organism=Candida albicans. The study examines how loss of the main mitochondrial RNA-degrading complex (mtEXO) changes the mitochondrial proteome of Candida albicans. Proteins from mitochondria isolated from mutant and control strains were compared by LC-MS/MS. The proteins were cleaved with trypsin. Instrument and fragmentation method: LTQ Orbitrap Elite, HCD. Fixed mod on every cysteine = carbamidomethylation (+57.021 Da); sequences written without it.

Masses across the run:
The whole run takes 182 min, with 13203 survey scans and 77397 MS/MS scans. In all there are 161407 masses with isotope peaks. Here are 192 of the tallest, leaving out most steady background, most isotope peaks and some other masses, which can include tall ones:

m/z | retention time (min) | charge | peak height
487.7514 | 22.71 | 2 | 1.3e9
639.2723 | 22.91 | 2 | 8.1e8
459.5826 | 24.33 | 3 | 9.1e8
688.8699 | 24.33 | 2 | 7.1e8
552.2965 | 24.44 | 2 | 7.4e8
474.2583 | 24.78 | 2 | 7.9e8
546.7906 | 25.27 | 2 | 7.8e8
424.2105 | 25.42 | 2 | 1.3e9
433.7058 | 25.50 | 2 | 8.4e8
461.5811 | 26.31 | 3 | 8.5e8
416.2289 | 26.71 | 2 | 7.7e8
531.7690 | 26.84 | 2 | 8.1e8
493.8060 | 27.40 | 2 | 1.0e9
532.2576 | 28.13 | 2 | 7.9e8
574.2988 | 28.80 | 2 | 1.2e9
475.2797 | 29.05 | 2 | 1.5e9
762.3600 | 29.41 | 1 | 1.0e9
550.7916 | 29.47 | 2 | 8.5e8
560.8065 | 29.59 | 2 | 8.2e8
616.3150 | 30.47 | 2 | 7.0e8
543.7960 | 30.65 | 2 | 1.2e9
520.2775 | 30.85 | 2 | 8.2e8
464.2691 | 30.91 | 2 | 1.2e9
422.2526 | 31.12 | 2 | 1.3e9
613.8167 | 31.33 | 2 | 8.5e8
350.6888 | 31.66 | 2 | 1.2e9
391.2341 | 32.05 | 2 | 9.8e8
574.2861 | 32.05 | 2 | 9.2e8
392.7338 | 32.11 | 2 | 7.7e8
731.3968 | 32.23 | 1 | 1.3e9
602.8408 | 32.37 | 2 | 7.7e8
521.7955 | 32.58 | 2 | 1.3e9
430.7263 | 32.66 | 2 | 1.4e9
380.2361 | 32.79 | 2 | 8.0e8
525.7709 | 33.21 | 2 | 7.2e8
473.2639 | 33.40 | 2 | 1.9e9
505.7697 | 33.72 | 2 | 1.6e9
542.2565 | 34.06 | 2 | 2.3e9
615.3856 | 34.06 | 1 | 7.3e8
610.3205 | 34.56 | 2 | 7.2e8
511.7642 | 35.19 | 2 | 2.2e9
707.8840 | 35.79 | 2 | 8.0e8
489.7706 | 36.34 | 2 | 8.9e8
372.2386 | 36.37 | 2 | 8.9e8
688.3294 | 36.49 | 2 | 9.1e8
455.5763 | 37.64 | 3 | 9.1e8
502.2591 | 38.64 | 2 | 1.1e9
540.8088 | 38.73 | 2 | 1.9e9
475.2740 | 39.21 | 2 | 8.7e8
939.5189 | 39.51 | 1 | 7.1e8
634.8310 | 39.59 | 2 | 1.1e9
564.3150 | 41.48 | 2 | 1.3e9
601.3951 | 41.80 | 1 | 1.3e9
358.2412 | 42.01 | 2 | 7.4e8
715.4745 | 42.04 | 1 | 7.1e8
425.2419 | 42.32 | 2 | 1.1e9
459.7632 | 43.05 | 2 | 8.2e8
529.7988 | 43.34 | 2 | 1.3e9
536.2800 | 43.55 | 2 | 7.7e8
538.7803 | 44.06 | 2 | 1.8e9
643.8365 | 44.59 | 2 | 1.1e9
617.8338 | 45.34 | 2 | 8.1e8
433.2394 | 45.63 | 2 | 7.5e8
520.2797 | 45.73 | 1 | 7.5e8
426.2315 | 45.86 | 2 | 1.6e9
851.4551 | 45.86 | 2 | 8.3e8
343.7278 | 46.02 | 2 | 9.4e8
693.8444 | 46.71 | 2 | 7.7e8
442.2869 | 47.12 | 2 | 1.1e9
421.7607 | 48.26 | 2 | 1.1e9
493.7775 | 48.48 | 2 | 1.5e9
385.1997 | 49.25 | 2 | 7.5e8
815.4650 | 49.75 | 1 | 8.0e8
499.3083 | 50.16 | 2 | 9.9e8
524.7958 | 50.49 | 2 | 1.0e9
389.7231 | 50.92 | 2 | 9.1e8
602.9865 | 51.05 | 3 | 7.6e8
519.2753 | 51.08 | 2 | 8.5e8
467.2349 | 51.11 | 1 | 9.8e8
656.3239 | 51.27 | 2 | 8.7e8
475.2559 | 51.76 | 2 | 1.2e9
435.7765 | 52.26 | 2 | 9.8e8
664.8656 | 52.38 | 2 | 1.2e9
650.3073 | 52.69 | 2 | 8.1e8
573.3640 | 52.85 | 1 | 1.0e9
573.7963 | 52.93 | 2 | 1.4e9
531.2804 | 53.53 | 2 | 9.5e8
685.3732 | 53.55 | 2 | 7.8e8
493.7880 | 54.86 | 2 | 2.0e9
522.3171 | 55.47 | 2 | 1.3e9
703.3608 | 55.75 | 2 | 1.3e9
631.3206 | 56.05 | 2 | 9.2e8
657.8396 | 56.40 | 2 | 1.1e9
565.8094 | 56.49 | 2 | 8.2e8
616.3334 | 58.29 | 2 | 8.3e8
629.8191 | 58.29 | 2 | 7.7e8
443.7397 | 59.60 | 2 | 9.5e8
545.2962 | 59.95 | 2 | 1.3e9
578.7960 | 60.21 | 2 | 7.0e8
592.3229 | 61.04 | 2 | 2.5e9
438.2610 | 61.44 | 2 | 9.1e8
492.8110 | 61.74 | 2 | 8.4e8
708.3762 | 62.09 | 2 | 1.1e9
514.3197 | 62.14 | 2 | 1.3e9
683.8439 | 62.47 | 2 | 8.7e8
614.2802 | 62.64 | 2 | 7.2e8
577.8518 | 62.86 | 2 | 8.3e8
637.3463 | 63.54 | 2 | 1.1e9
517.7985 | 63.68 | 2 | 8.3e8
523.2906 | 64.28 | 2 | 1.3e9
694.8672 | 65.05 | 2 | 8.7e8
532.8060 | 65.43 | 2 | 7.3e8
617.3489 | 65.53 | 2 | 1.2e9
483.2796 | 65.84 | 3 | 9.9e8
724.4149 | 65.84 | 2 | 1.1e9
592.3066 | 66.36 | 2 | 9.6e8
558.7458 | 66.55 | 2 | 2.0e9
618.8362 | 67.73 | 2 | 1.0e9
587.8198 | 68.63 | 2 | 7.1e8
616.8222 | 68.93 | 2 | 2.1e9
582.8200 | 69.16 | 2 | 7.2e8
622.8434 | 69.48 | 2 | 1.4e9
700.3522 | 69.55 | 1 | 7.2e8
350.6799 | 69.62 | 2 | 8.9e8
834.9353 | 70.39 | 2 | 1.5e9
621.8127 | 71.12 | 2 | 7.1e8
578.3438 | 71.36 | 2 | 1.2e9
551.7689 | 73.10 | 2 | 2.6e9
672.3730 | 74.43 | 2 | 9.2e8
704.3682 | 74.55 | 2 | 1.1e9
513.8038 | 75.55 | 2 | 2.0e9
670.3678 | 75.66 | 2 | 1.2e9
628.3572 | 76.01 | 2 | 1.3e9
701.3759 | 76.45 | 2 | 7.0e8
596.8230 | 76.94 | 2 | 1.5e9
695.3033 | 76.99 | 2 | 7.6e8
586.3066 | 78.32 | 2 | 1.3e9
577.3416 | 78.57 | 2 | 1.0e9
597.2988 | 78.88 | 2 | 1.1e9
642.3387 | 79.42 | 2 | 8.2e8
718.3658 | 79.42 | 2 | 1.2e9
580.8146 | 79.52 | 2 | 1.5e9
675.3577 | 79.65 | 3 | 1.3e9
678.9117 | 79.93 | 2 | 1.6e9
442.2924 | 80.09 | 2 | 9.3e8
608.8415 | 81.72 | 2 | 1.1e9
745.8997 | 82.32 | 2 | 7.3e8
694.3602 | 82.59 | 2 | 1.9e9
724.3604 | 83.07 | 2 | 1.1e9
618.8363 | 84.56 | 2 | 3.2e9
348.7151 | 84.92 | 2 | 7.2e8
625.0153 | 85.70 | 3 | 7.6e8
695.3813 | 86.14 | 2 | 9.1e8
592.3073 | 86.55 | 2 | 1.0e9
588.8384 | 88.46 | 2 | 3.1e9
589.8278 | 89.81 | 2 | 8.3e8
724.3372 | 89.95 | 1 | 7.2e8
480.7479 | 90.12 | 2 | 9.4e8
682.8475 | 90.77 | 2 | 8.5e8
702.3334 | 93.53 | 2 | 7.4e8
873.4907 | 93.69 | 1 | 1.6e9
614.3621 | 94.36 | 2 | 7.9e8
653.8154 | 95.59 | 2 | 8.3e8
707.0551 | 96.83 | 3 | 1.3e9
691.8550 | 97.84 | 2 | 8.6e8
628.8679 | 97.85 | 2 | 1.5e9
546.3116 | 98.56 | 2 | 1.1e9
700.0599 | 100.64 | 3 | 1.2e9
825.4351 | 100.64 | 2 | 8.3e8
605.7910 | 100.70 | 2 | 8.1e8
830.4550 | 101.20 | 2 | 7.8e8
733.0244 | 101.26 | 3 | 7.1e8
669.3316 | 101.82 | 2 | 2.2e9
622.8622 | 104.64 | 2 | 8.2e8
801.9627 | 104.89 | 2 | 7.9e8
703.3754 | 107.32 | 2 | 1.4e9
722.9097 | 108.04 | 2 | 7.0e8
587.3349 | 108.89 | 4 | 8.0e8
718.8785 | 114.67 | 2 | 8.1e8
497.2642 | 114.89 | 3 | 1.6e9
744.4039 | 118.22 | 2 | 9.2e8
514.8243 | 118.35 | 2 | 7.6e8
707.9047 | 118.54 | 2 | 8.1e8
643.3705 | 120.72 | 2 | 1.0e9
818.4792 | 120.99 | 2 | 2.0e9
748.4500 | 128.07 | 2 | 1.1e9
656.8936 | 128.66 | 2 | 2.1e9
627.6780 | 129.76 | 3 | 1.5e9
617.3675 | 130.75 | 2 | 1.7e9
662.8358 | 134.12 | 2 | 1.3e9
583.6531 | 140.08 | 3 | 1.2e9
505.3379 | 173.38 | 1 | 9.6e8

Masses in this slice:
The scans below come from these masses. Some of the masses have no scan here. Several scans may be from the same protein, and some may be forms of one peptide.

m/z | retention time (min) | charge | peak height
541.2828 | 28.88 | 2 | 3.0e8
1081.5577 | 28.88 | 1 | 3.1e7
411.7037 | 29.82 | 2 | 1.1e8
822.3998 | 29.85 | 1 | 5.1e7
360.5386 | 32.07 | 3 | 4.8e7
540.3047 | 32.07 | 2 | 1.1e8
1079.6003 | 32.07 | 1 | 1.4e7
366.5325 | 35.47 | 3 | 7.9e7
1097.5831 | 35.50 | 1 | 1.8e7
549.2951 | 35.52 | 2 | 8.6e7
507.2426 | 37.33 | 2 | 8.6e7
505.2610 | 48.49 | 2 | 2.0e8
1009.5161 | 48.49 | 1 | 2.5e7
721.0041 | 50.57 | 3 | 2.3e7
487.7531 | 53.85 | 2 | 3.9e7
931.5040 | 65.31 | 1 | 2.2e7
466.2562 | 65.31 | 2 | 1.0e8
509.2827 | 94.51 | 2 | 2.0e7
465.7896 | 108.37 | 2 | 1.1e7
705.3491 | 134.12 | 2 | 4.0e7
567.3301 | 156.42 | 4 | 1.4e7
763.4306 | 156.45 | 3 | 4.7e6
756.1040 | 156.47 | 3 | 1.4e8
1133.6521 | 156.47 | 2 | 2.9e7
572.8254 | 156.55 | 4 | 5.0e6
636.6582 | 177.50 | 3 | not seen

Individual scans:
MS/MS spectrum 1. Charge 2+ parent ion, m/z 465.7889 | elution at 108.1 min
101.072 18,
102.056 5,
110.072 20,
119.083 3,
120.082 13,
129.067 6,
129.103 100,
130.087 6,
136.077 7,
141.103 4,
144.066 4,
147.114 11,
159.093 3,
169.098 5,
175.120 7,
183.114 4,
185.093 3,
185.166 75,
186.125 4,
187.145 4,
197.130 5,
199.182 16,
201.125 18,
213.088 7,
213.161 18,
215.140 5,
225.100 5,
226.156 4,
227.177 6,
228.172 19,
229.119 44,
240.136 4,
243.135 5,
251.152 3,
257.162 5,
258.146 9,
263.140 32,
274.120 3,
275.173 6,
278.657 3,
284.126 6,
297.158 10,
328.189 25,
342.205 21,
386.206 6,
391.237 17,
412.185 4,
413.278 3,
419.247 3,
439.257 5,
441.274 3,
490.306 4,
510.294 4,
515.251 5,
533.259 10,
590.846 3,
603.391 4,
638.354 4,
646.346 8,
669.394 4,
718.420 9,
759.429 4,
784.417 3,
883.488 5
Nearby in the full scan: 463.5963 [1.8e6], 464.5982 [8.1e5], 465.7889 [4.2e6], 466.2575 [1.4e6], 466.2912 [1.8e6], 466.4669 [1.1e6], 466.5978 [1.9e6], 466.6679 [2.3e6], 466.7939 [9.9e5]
Peak labels: y2 +PF (263.14); y3 +K (391.24); y4 +V (490.31); y5 +L (603.39); y6 +D (718.42); b2 +VL (213.16); b3 +D (328.19); b4 +L (441.27); a2 (185.17); a4 (413.28); LDL internal (342.21); Imm-F (120.08)
Leading candidate: VLDLVKPF [almost certain, 98%]

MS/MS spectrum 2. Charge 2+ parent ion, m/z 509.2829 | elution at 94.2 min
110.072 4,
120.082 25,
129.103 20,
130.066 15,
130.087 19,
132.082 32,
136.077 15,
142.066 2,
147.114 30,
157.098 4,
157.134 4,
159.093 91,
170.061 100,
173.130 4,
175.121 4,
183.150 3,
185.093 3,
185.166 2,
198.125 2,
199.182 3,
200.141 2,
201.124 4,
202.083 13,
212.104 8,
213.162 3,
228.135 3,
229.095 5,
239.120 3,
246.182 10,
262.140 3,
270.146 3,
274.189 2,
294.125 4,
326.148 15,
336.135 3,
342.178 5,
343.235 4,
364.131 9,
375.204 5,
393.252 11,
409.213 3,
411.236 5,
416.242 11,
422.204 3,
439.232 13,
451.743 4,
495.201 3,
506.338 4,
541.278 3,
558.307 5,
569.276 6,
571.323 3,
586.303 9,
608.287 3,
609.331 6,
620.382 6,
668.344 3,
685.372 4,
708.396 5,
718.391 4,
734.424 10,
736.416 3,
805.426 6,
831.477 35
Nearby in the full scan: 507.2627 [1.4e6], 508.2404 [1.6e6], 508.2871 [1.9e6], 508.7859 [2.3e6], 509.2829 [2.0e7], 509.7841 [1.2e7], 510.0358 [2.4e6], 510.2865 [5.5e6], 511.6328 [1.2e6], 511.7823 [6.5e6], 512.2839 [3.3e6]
Peak labels: y1 +K (147.11); y2 +V (246.18); y3 +F (393.25); y4 +L (506.34); y5 +N (620.38); y6 +N (734.42); y7 +P (831.48); y7²⁺ (416.24); y1-H2O (129.10); y1-NH3 (130.09); b4-NH3 (495.20); b5-NH3 (608.29); PNN internal (326.15); NNL internal (342.18); NLF internal (375.20); PNNL internal (439.23); PNNLF internal (586.30); PNNLFV internal (685.37); Imm-F (120.08); Imm-W (159.09)
Leading candidate: WPNNLFVK [almost certain, 99%]

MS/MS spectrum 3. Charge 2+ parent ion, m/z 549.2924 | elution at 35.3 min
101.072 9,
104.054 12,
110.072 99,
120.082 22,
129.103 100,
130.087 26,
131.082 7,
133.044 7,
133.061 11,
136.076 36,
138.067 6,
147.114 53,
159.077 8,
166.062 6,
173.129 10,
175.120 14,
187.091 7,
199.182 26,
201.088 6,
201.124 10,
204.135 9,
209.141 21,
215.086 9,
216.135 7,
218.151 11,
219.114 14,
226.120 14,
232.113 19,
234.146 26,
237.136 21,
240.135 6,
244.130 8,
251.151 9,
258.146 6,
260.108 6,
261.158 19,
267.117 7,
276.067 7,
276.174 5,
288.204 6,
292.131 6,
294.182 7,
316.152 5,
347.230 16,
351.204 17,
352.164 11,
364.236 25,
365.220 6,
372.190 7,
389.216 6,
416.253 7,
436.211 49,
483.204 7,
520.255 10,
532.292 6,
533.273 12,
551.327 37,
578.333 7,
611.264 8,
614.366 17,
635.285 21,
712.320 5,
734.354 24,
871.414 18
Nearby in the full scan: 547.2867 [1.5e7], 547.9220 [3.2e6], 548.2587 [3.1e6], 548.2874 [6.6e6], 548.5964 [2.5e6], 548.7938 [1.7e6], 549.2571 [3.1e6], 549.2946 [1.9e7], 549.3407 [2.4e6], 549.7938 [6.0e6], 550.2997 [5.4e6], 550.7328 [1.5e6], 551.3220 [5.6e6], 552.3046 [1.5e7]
Peak labels: y1 +K (147.11); y2 +N (261.16); y3 +Q (389.22); y4 +M (520.26); y5 +D (635.29); y6 +V (734.35); y7 +H (871.41); y7²⁺ (436.21); b3 +IIH (364.24); b5 +VD (578.33); y1-H2O (129.10); y1-NH3 (130.09); y2-NH3 (244.13); y3-NH3 (372.19); a2 (199.18); HVD internal (352.16); HVDM internal (483.20); Imm-Q (101.07); Imm-M (104.05); Imm-H (110.07)
Leading candidate: IIHVDMQNK [highly likely, 90%]

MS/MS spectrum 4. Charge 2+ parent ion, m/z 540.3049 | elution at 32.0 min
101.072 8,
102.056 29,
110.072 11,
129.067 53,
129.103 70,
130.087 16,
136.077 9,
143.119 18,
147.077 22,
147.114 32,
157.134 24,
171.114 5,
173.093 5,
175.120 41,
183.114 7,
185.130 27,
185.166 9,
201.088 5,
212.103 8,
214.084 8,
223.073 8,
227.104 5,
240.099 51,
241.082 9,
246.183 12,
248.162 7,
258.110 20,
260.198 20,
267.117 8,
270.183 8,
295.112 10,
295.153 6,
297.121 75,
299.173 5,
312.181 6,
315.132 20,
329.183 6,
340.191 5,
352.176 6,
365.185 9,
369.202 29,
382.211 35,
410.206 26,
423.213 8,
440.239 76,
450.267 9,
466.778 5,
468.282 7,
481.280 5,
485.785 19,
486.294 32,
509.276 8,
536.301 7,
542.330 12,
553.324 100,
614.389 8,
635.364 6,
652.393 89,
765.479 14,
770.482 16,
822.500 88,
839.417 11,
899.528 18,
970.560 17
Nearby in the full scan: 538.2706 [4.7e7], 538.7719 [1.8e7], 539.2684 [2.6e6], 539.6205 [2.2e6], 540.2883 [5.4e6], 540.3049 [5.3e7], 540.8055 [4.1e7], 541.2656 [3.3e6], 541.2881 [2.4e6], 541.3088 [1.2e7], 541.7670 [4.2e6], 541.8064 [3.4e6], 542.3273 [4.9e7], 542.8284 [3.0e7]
Peak labels: y1 +R (175.12); y2 +H (312.18); y3 +G (369.20); y4 +A (440.24); y5 +I (553.32); y6 +V (652.39); y7 +L (765.48); y8 +G (822.50); b2 +EQ (258.11); b3 +G (315.13); y2-NH3 (295.15); y3-NH3 (352.18); y4-NH3 (423.21); y5-NH3 (536.30); y6-NH3 (635.36); b2-H2O (240.10); b2-NH3 (241.08); b3-H2O (297.12); b4-H2O (410.21); b5-H2O (509.28); a1 (102.06); AG internal (129.07); GL-CO internal (143.12); IA-CO internal (157.13); GL internal (171.11); IA internal (185.13); GLV internal (270.18); QGL internal (299.17); Imm-Q (101.07); Imm-H (110.07)
Leading candidate: EQGLVIAGHR [almost certain, 99%]

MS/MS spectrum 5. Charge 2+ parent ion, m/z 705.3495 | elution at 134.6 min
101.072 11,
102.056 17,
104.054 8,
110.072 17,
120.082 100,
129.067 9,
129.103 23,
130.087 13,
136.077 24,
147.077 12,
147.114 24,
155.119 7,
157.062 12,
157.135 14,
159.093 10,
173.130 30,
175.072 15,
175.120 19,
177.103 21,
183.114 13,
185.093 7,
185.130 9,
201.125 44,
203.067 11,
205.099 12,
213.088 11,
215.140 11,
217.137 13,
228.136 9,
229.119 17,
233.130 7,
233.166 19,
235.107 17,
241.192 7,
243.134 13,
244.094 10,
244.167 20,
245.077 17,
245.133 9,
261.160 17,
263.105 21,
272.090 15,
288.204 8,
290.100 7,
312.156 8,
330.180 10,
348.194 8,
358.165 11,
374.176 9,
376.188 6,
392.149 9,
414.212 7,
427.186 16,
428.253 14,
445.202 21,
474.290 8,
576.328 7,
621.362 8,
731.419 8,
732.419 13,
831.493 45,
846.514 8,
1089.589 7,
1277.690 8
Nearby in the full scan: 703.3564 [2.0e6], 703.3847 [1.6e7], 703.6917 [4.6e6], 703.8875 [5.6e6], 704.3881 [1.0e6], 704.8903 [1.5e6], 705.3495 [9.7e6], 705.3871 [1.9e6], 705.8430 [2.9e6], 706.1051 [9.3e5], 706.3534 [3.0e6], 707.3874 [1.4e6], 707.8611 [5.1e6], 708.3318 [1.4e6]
Peak labels: y1 +R (175.12); y2 +L (288.20); y3 +W (474.29); y4 +F (621.36); y6 +PL (831.49); b2 +SS (175.07); b3 +D (290.10); b2-H2O (157.06); b3-H2O (272.09); a2 (147.08); Imm-F (120.08); Imm-W (159.09)
Leading candidate: SSDSSDPLFWLR [highly likely, 90%]

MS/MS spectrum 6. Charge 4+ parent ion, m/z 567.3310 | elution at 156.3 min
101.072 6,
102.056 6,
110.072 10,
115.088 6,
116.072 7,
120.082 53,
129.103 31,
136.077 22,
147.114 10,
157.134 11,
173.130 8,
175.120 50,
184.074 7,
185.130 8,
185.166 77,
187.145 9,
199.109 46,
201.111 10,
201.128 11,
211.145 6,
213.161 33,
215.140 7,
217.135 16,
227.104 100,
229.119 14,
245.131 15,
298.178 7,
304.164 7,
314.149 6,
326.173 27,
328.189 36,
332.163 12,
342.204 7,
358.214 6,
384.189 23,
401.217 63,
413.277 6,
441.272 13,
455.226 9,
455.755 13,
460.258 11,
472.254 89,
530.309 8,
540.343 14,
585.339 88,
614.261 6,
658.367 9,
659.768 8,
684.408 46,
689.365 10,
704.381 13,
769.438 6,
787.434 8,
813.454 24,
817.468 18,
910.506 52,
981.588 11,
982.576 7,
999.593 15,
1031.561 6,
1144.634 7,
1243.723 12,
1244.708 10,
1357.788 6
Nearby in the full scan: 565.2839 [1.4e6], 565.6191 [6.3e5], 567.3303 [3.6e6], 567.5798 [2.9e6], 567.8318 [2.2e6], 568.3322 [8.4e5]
Compared with scan 1, this peptide measures about 1335.73 Da heavier. The peaks in common include scan 1's b2, b3 and b4.
Peak labels: y1 +R (175.12); y2 +E (304.16); y3 +P (401.22); y3²⁺ (201.11); y4 +A (472.25); y5 +I (585.34); y6 +V (684.41); y7 +E (813.45); y8 +P (910.51); y8²⁺ (455.76); b2 +VL (213.16); b3 +D (328.19); b4 +L (441.27); b5 +V (540.34); b9 (999.59); b11 +PF (1243.72); y3-NH3 (384.19); y4-NH3 (455.23); b9-H2O (981.59); b9-NH3 (982.58); a2 (185.17); a4 (413.28); IA-CO internal (157.13); IA internal (185.13); PE-CO internal (199.11); LP internal (211.15); PF-CO internal (217.14); PE internal (227.10); LD internal (229.12); PF internal (245.13); PFS-H2O internal (314.15); PEV internal (326.17); PFS internal (332.16); LDL internal (342.20); PFL internal (358.21); KPFS internal (460.26); Imm-E (102.06); Imm-F (120.08)
Leading candidate: VLDLVKPFSPFLPEVIAPER [almost certain, 99%]

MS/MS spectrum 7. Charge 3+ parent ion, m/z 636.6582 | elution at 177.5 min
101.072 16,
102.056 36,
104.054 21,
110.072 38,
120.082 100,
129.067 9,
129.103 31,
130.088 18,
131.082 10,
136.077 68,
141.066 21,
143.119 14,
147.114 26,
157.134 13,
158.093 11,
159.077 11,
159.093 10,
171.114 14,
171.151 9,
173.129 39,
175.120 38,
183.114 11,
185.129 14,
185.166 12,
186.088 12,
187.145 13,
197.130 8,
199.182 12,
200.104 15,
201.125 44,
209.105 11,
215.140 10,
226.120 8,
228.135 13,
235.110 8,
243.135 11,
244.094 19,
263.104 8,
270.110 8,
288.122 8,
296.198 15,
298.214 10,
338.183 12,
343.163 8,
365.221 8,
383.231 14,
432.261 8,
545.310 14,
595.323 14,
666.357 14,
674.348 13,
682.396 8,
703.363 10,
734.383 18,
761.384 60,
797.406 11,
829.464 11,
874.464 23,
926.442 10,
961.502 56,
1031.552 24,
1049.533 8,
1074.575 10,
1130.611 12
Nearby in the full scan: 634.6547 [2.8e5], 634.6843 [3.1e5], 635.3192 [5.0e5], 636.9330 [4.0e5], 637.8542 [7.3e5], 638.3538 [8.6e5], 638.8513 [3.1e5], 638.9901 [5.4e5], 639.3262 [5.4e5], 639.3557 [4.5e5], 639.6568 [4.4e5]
Peak labels: y1 +R (175.12); y4 +LGS (432.26); y6 +HL (682.40); y7 +F (829.46); y9 +AM (1031.55); y10 +V (1130.61); b2 +GT (159.08); b3 +E (288.12); y1-NH3 (158.09); b2-H2O (141.07); b3-H2O (270.11); a2 (131.08); GAV internal (228.14); DGA internal (244.09); DGAV internal (343.16); Imm-E (102.06); Imm-M (104.05); Imm-H (110.07); Imm-F (120.08)
Leading candidate: GTEFDGAVVAMFHLLGSR as its M+1 isotope [highly likely, 90%]

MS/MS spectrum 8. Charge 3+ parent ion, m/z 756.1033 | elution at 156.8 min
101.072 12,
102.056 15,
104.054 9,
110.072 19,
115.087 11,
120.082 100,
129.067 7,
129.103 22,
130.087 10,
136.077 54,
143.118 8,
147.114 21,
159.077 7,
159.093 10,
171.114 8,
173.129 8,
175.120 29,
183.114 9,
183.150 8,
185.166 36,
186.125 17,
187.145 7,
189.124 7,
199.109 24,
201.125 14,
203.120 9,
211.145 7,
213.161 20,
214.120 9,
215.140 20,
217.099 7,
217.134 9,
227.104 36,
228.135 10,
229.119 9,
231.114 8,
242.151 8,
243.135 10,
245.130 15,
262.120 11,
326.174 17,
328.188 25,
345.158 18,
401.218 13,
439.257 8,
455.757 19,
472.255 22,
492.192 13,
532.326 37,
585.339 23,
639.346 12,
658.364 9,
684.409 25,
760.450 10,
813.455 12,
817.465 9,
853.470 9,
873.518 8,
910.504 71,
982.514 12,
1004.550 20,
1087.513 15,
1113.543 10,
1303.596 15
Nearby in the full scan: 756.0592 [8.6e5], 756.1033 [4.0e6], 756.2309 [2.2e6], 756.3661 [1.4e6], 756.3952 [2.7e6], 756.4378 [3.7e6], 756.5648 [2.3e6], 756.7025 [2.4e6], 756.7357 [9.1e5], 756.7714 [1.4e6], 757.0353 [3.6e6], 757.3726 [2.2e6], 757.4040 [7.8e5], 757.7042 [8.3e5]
Same neutral mass as scan 6, in a different charge state. Shared peaks include that scan's y1, y3, y4, y5, y6, y7, y8 and y8²⁺.
Peak labels: y1 +R (175.12); y3 +PE (401.22); y4 +A (472.26); y5 +I (585.34); y6 +V (684.41); y7 +E (813.46); y8 +P (910.50); y8²⁺ (455.76); b2 +VL (213.16); b3 +D (328.19); a2 (185.17); PEV internal (326.17); LPEV internal (439.26); Imm-E (102.06); Imm-F (120.08)
Leading candidate: VLDLVKPFSPFLPEVIAPER [highly likely, 90%]

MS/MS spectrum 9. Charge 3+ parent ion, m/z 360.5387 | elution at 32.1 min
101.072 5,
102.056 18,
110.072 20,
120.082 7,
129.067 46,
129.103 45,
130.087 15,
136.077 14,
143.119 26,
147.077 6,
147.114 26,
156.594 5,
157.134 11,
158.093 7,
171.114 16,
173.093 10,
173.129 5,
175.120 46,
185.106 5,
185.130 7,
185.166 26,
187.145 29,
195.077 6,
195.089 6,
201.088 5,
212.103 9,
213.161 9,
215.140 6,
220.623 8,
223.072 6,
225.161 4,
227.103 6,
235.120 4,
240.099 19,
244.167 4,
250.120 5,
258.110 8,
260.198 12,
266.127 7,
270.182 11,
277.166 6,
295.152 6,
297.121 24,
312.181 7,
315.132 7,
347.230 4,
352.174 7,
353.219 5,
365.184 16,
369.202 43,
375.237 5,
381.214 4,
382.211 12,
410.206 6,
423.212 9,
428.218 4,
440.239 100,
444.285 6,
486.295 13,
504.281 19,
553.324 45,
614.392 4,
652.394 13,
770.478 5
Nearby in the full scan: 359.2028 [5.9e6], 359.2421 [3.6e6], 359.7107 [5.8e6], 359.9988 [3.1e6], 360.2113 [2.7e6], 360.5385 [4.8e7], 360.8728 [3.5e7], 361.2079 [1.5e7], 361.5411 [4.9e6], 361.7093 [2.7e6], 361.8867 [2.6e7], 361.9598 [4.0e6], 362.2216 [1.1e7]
The same neutral mass as scan 4, at another charge and at about the same time. The peaks in common include that scan's b2, b3, y1, y2, y3, y4, y5 and y6.
Peak labels: y1 +R (175.12); y2 +H (312.18); y2²⁺ (156.59); y3 +G (369.20); y3²⁺ (185.11); y4 +A (440.24); y4²⁺ (220.62); y5 +I (553.32); y5²⁺ (277.17); y6 +V (652.39); b2 +EQ (258.11); b3 +G (315.13); b4 +L (428.22); y1-NH3 (158.09); y2-NH3 (295.15); y3-NH3 (352.17); y4-NH3 (423.21); b2-H2O (240.10); b3-H2O (297.12); b4-H2O (410.21); a1 (102.06); AG internal (129.07); GL-CO internal (143.12); IA-CO internal (157.13); GL internal (171.11); IA internal (185.13); LV-CO internal (185.17); GH internal (195.09); LV internal (213.16); AGH internal (266.13); GLV internal (270.18); Imm-Q (101.07); Imm-H (110.07)
Leading candidate: EQGLVIAGHR [almost certain, 99%]

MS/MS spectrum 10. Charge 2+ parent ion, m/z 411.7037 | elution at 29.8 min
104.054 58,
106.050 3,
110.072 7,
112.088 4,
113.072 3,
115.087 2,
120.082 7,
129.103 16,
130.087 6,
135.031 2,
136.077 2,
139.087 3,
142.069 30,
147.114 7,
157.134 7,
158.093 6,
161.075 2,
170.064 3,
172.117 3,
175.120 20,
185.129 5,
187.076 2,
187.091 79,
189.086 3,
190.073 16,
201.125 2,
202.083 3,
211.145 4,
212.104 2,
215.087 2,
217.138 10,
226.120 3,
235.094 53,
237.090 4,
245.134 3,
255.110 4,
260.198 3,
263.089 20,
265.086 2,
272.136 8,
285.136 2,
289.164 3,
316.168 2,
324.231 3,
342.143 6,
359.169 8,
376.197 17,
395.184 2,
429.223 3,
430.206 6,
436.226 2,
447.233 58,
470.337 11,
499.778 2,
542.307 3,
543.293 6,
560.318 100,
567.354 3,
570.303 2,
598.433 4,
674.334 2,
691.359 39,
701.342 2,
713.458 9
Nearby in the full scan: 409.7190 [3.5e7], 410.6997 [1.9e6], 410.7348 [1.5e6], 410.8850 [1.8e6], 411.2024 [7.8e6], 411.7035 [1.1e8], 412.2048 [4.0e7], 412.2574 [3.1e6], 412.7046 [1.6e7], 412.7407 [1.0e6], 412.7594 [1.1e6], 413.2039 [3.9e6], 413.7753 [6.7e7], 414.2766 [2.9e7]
Peak labels: y1 +R (175.12); y2 +N (289.16); y3 +S (376.20); y4 +A (447.23); y5 +L (560.32); y6 +M (691.36); b2 +MM (263.09); y1-NH3 (158.09); y2-NH3 (272.14); y3-NH3 (359.17); y4-H2O (429.22); y4-NH3 (430.21); y5-H2O (542.31); y5-NH3 (543.29); y6-NH3 (674.33); a2 (235.09); LA-CO internal (157.13); LA internal (185.13); SN internal (202.08); ML-CO internal (217.14); ML internal (245.13); MLA internal (316.17); Imm-M (104.05); Imm-R-NH3 (112.09)
Leading candidate: MMLASNR [almost certain, 99%]

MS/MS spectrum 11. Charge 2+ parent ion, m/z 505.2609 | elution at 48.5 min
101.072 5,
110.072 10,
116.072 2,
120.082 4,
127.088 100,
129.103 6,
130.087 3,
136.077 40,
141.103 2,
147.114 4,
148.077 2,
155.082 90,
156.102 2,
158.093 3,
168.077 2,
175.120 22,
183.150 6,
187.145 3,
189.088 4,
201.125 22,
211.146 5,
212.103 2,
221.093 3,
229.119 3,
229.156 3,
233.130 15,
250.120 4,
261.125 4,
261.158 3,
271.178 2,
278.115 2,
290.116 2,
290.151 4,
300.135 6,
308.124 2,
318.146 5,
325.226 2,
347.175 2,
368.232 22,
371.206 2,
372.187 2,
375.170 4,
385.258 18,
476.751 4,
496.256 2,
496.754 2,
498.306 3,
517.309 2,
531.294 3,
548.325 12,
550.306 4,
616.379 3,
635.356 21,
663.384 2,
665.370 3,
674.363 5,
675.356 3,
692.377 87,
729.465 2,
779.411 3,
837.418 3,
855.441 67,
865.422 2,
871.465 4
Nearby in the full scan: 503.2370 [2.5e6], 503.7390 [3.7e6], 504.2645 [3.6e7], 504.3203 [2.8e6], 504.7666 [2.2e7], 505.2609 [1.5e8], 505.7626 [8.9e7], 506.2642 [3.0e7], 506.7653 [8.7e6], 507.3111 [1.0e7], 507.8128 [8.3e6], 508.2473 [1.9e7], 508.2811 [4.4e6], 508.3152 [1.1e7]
Peak labels: y1 +R (175.12); y3 +PI (385.26); y4 +Y (548.33); y5 +S (635.36); y6 +G (692.38); y7 +Y (855.44); y8²⁺ +P (476.75); b2 +GP (155.08); b3 +Y (318.15); b4 +G (375.17); y1-NH3 (158.09); y2-NH3 (271.18); y3-NH3 (368.23); y4-NH3 (531.29); y6-H2O (674.36); y6-NH3 (675.36); b3-H2O (300.14); a2 (127.09); a3 (290.15); a4 (347.18); precursor-H2O²⁺ (496.26); PI-CO internal (183.15); PI internal (211.15); YG internal (221.09); PY-CO internal (233.13); PY internal (261.13); YGS-H2O internal (290.12); YGS internal (308.12); Imm-Y (136.08); precursor-H2O²⁺ 13C (496.75)
Leading candidate: GPYGSYPIR [almost certain, 99%]

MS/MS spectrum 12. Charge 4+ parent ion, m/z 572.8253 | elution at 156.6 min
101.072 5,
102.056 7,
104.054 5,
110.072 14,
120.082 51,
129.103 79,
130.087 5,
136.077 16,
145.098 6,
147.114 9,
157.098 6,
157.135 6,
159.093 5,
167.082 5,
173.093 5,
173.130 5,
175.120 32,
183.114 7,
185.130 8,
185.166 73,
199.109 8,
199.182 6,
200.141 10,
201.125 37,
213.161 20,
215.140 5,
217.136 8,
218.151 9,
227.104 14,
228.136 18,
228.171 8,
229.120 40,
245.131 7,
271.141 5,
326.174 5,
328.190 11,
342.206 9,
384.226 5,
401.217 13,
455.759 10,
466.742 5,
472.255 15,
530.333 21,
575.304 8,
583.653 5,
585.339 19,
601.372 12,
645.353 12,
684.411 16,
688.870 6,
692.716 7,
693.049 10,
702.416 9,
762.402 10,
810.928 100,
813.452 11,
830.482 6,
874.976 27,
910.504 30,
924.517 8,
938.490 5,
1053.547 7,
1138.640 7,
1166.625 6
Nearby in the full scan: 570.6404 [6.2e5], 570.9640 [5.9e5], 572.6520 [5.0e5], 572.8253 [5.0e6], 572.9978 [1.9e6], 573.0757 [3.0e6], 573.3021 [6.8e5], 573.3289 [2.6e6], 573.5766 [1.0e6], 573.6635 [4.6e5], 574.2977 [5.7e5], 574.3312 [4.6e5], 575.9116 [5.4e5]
Peak labels: none
Leading candidate: unidentified

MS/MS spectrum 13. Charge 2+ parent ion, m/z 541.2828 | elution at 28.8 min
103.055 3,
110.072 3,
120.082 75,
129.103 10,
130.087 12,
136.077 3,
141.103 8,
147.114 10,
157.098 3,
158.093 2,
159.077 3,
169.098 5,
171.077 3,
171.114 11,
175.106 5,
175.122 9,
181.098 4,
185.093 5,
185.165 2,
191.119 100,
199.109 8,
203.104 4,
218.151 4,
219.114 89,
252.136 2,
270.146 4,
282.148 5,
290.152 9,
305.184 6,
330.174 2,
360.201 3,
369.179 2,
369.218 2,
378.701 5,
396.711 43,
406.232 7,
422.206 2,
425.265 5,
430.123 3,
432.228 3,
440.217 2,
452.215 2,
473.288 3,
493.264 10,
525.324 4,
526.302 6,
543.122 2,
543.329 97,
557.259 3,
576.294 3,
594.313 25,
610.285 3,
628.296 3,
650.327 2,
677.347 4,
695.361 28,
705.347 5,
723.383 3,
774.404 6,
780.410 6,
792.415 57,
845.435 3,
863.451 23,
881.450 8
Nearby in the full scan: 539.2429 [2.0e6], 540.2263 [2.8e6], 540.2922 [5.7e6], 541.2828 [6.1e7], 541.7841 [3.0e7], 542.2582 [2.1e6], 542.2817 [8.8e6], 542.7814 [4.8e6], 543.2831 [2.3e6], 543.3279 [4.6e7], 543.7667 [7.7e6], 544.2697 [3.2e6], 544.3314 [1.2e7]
Peak labels: y1 +K (147.11); y2 +A (218.15); y3 +S (305.18); y4 +T (406.23); y5 +S (493.26); y6 +T (594.31); y7 +T (695.36); y8 +P (792.42); y8²⁺ (396.71); y9 +A (863.45); y9²⁺ (432.23); b2 +AF (219.11); b3 +A (290.15); y1-H2O (129.10); y1-NH3 (130.09); y7-H2O (677.35); y8-H2O (774.40); y9-H2O (845.44); a2 (191.12); AP-CO internal (141.10); SA internal (159.08); AP internal (169.10); PT-CO internal (171.11); PT-H2O internal (181.10); TT-H2O internal (185.09); PT internal (199.11); TT internal (203.10); APT-H2O internal (252.14); APT internal (270.15); Imm-F (120.08)
Leading candidate: AFAPTTSTSAK [almost certain, 99%]

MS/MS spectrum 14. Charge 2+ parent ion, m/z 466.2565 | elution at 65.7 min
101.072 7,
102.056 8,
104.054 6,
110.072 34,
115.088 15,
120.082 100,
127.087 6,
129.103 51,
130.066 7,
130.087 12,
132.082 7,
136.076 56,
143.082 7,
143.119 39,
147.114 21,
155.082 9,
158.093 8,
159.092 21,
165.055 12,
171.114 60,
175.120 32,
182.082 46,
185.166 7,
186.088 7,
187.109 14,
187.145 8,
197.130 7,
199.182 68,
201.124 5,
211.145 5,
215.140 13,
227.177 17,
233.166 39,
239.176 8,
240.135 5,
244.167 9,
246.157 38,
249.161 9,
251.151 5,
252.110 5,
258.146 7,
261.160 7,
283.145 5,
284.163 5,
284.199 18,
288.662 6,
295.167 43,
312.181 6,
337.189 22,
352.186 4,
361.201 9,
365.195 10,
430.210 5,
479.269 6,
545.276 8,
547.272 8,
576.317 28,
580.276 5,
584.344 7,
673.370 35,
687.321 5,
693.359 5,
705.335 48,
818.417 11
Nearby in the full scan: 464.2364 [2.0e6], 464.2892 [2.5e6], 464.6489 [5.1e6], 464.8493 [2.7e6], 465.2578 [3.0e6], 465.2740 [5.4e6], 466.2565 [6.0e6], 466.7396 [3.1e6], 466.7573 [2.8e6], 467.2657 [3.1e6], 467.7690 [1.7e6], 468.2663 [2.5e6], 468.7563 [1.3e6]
Peak labels: y1 +R (175.12); y2 +A (246.16); y6 (705.34); y7 +L (818.42); b2 +LL (227.18); b3 +G (284.20); y1-NH3 (158.09); y6-H2O (687.32); a2 (199.18); Imm-W (159.09)
Leading candidate: LLGTWDAR [almost certain, 99%]

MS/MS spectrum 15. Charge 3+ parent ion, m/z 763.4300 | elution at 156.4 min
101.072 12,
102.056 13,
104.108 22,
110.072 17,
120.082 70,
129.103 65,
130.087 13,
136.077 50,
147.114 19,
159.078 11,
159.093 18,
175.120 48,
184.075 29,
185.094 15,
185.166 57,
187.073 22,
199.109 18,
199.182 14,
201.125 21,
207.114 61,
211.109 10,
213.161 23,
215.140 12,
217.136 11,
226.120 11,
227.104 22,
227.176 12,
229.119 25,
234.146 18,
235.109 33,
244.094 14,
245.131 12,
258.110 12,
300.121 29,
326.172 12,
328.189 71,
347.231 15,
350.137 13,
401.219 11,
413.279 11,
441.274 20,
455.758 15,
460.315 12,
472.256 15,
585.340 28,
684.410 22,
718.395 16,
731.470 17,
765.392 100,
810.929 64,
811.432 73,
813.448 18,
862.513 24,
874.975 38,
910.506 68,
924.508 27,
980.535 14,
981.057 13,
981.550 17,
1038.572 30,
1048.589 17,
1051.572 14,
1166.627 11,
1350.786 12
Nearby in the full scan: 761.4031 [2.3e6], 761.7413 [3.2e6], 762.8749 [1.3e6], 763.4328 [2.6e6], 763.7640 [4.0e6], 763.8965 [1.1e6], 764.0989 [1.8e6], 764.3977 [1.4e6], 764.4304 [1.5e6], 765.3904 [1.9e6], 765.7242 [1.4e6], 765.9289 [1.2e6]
Peak labels: none
Leading candidate: unknown

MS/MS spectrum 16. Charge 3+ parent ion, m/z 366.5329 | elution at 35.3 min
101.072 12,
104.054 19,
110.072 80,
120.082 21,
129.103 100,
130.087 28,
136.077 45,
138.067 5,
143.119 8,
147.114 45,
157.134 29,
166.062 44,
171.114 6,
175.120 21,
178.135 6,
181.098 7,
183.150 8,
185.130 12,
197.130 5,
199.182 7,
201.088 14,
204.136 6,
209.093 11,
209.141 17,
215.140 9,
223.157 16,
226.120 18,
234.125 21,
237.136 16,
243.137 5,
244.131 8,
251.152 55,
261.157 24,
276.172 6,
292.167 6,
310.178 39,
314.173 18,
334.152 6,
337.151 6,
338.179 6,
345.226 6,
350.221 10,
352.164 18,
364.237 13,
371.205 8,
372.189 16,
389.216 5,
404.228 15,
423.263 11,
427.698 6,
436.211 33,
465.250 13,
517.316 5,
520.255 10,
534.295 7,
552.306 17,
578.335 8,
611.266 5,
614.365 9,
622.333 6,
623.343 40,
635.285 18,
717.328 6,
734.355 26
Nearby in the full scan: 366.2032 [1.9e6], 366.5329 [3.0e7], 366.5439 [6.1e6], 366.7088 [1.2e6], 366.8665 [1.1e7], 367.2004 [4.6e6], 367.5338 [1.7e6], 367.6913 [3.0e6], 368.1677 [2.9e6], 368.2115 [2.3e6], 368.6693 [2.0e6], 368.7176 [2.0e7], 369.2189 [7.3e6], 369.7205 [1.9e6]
The same neutral mass as scan 3, in a different charge state and at about the same time. Recurring here: that scan's b5, y1, y2, y3, y4, y5, y6 and y7²⁺.
Peak labels: y1 +K (147.11); y2 +N (261.16); y3 +Q (389.22); y4 +M (520.26); y5 +D (635.29); y6 +V (734.36); y7²⁺ +H (436.21); b3 +IIH (364.24); b5 +VD (578.34); y1-H2O (129.10); y1-NH3 (130.09); y2-NH3 (244.13); y3-H2O (371.21); y3-NH3 (372.19); y6-NH3 (717.33); y7-NH3²⁺ (427.70); a2 (199.18); IHV internal (350.22); HVD internal (352.16); IHVD internal (465.25); Imm-Q (101.07); Imm-M (104.05); Imm-H (110.07)
Leading candidate: IIHVDMQNK [almost certain, 99%]

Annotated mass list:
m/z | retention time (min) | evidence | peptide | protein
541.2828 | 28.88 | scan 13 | AFAPTTSTSAK | SEC61
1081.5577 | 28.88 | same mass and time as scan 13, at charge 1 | AFAPTTSTSAK | SEC61
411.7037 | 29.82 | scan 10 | MMLASNR | SEC61
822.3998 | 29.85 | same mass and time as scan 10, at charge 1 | MMLASNR | SEC61
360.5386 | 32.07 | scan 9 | EQGLVIAGHR | SEC61
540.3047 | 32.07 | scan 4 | EQGLVIAGHR | SEC61
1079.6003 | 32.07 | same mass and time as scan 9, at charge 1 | EQGLVIAGHR | SEC61
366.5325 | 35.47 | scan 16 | IIHVDMQNK | SEC61
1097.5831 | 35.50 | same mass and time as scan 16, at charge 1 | IIHVDMQNK | SEC61
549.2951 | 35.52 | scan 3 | IIHVDMQNK | SEC61
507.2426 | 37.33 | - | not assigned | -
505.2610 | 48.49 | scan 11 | GPYGSYPIR | SEC61
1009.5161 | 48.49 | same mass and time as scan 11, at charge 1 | GPYGSYPIR | SEC61
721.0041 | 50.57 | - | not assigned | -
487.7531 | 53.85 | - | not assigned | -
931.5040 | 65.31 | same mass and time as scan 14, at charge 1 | LLGTWDAR | SEC61
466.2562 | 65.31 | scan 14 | LLGTWDAR | SEC61
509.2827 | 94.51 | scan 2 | WPNNLFVK | SEC61
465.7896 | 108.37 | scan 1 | VLDLVKPF | SEC61
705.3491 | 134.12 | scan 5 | SSDSSDPLFWLR | SEC61
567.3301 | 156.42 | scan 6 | VLDLVKPFSPFLPEVIAPER | SEC61
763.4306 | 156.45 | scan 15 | not assigned | -
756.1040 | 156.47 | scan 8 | VLDLVKPFSPFLPEVIAPER | SEC61
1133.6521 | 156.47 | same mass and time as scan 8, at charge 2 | VLDLVKPFSPFLPEVIAPER | SEC61
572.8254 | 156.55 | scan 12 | not assigned | -
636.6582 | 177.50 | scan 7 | GTEFDGAVVAMFHLLGSR as its M+1 isotope | SEC61

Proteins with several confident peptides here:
- Scans 1, 2, 3, 4, 5, 6, 7, 8, 9, 10, 11, 13, 14 and 16: 11 peptides of Protein transport protein SEC61 subunit alpha (SEC61, Q9P8E3). These scans cover residues 6-25, 56-74, 100-108, 197-225, 276-284, 314-329 and 396-405 of its 479 residues.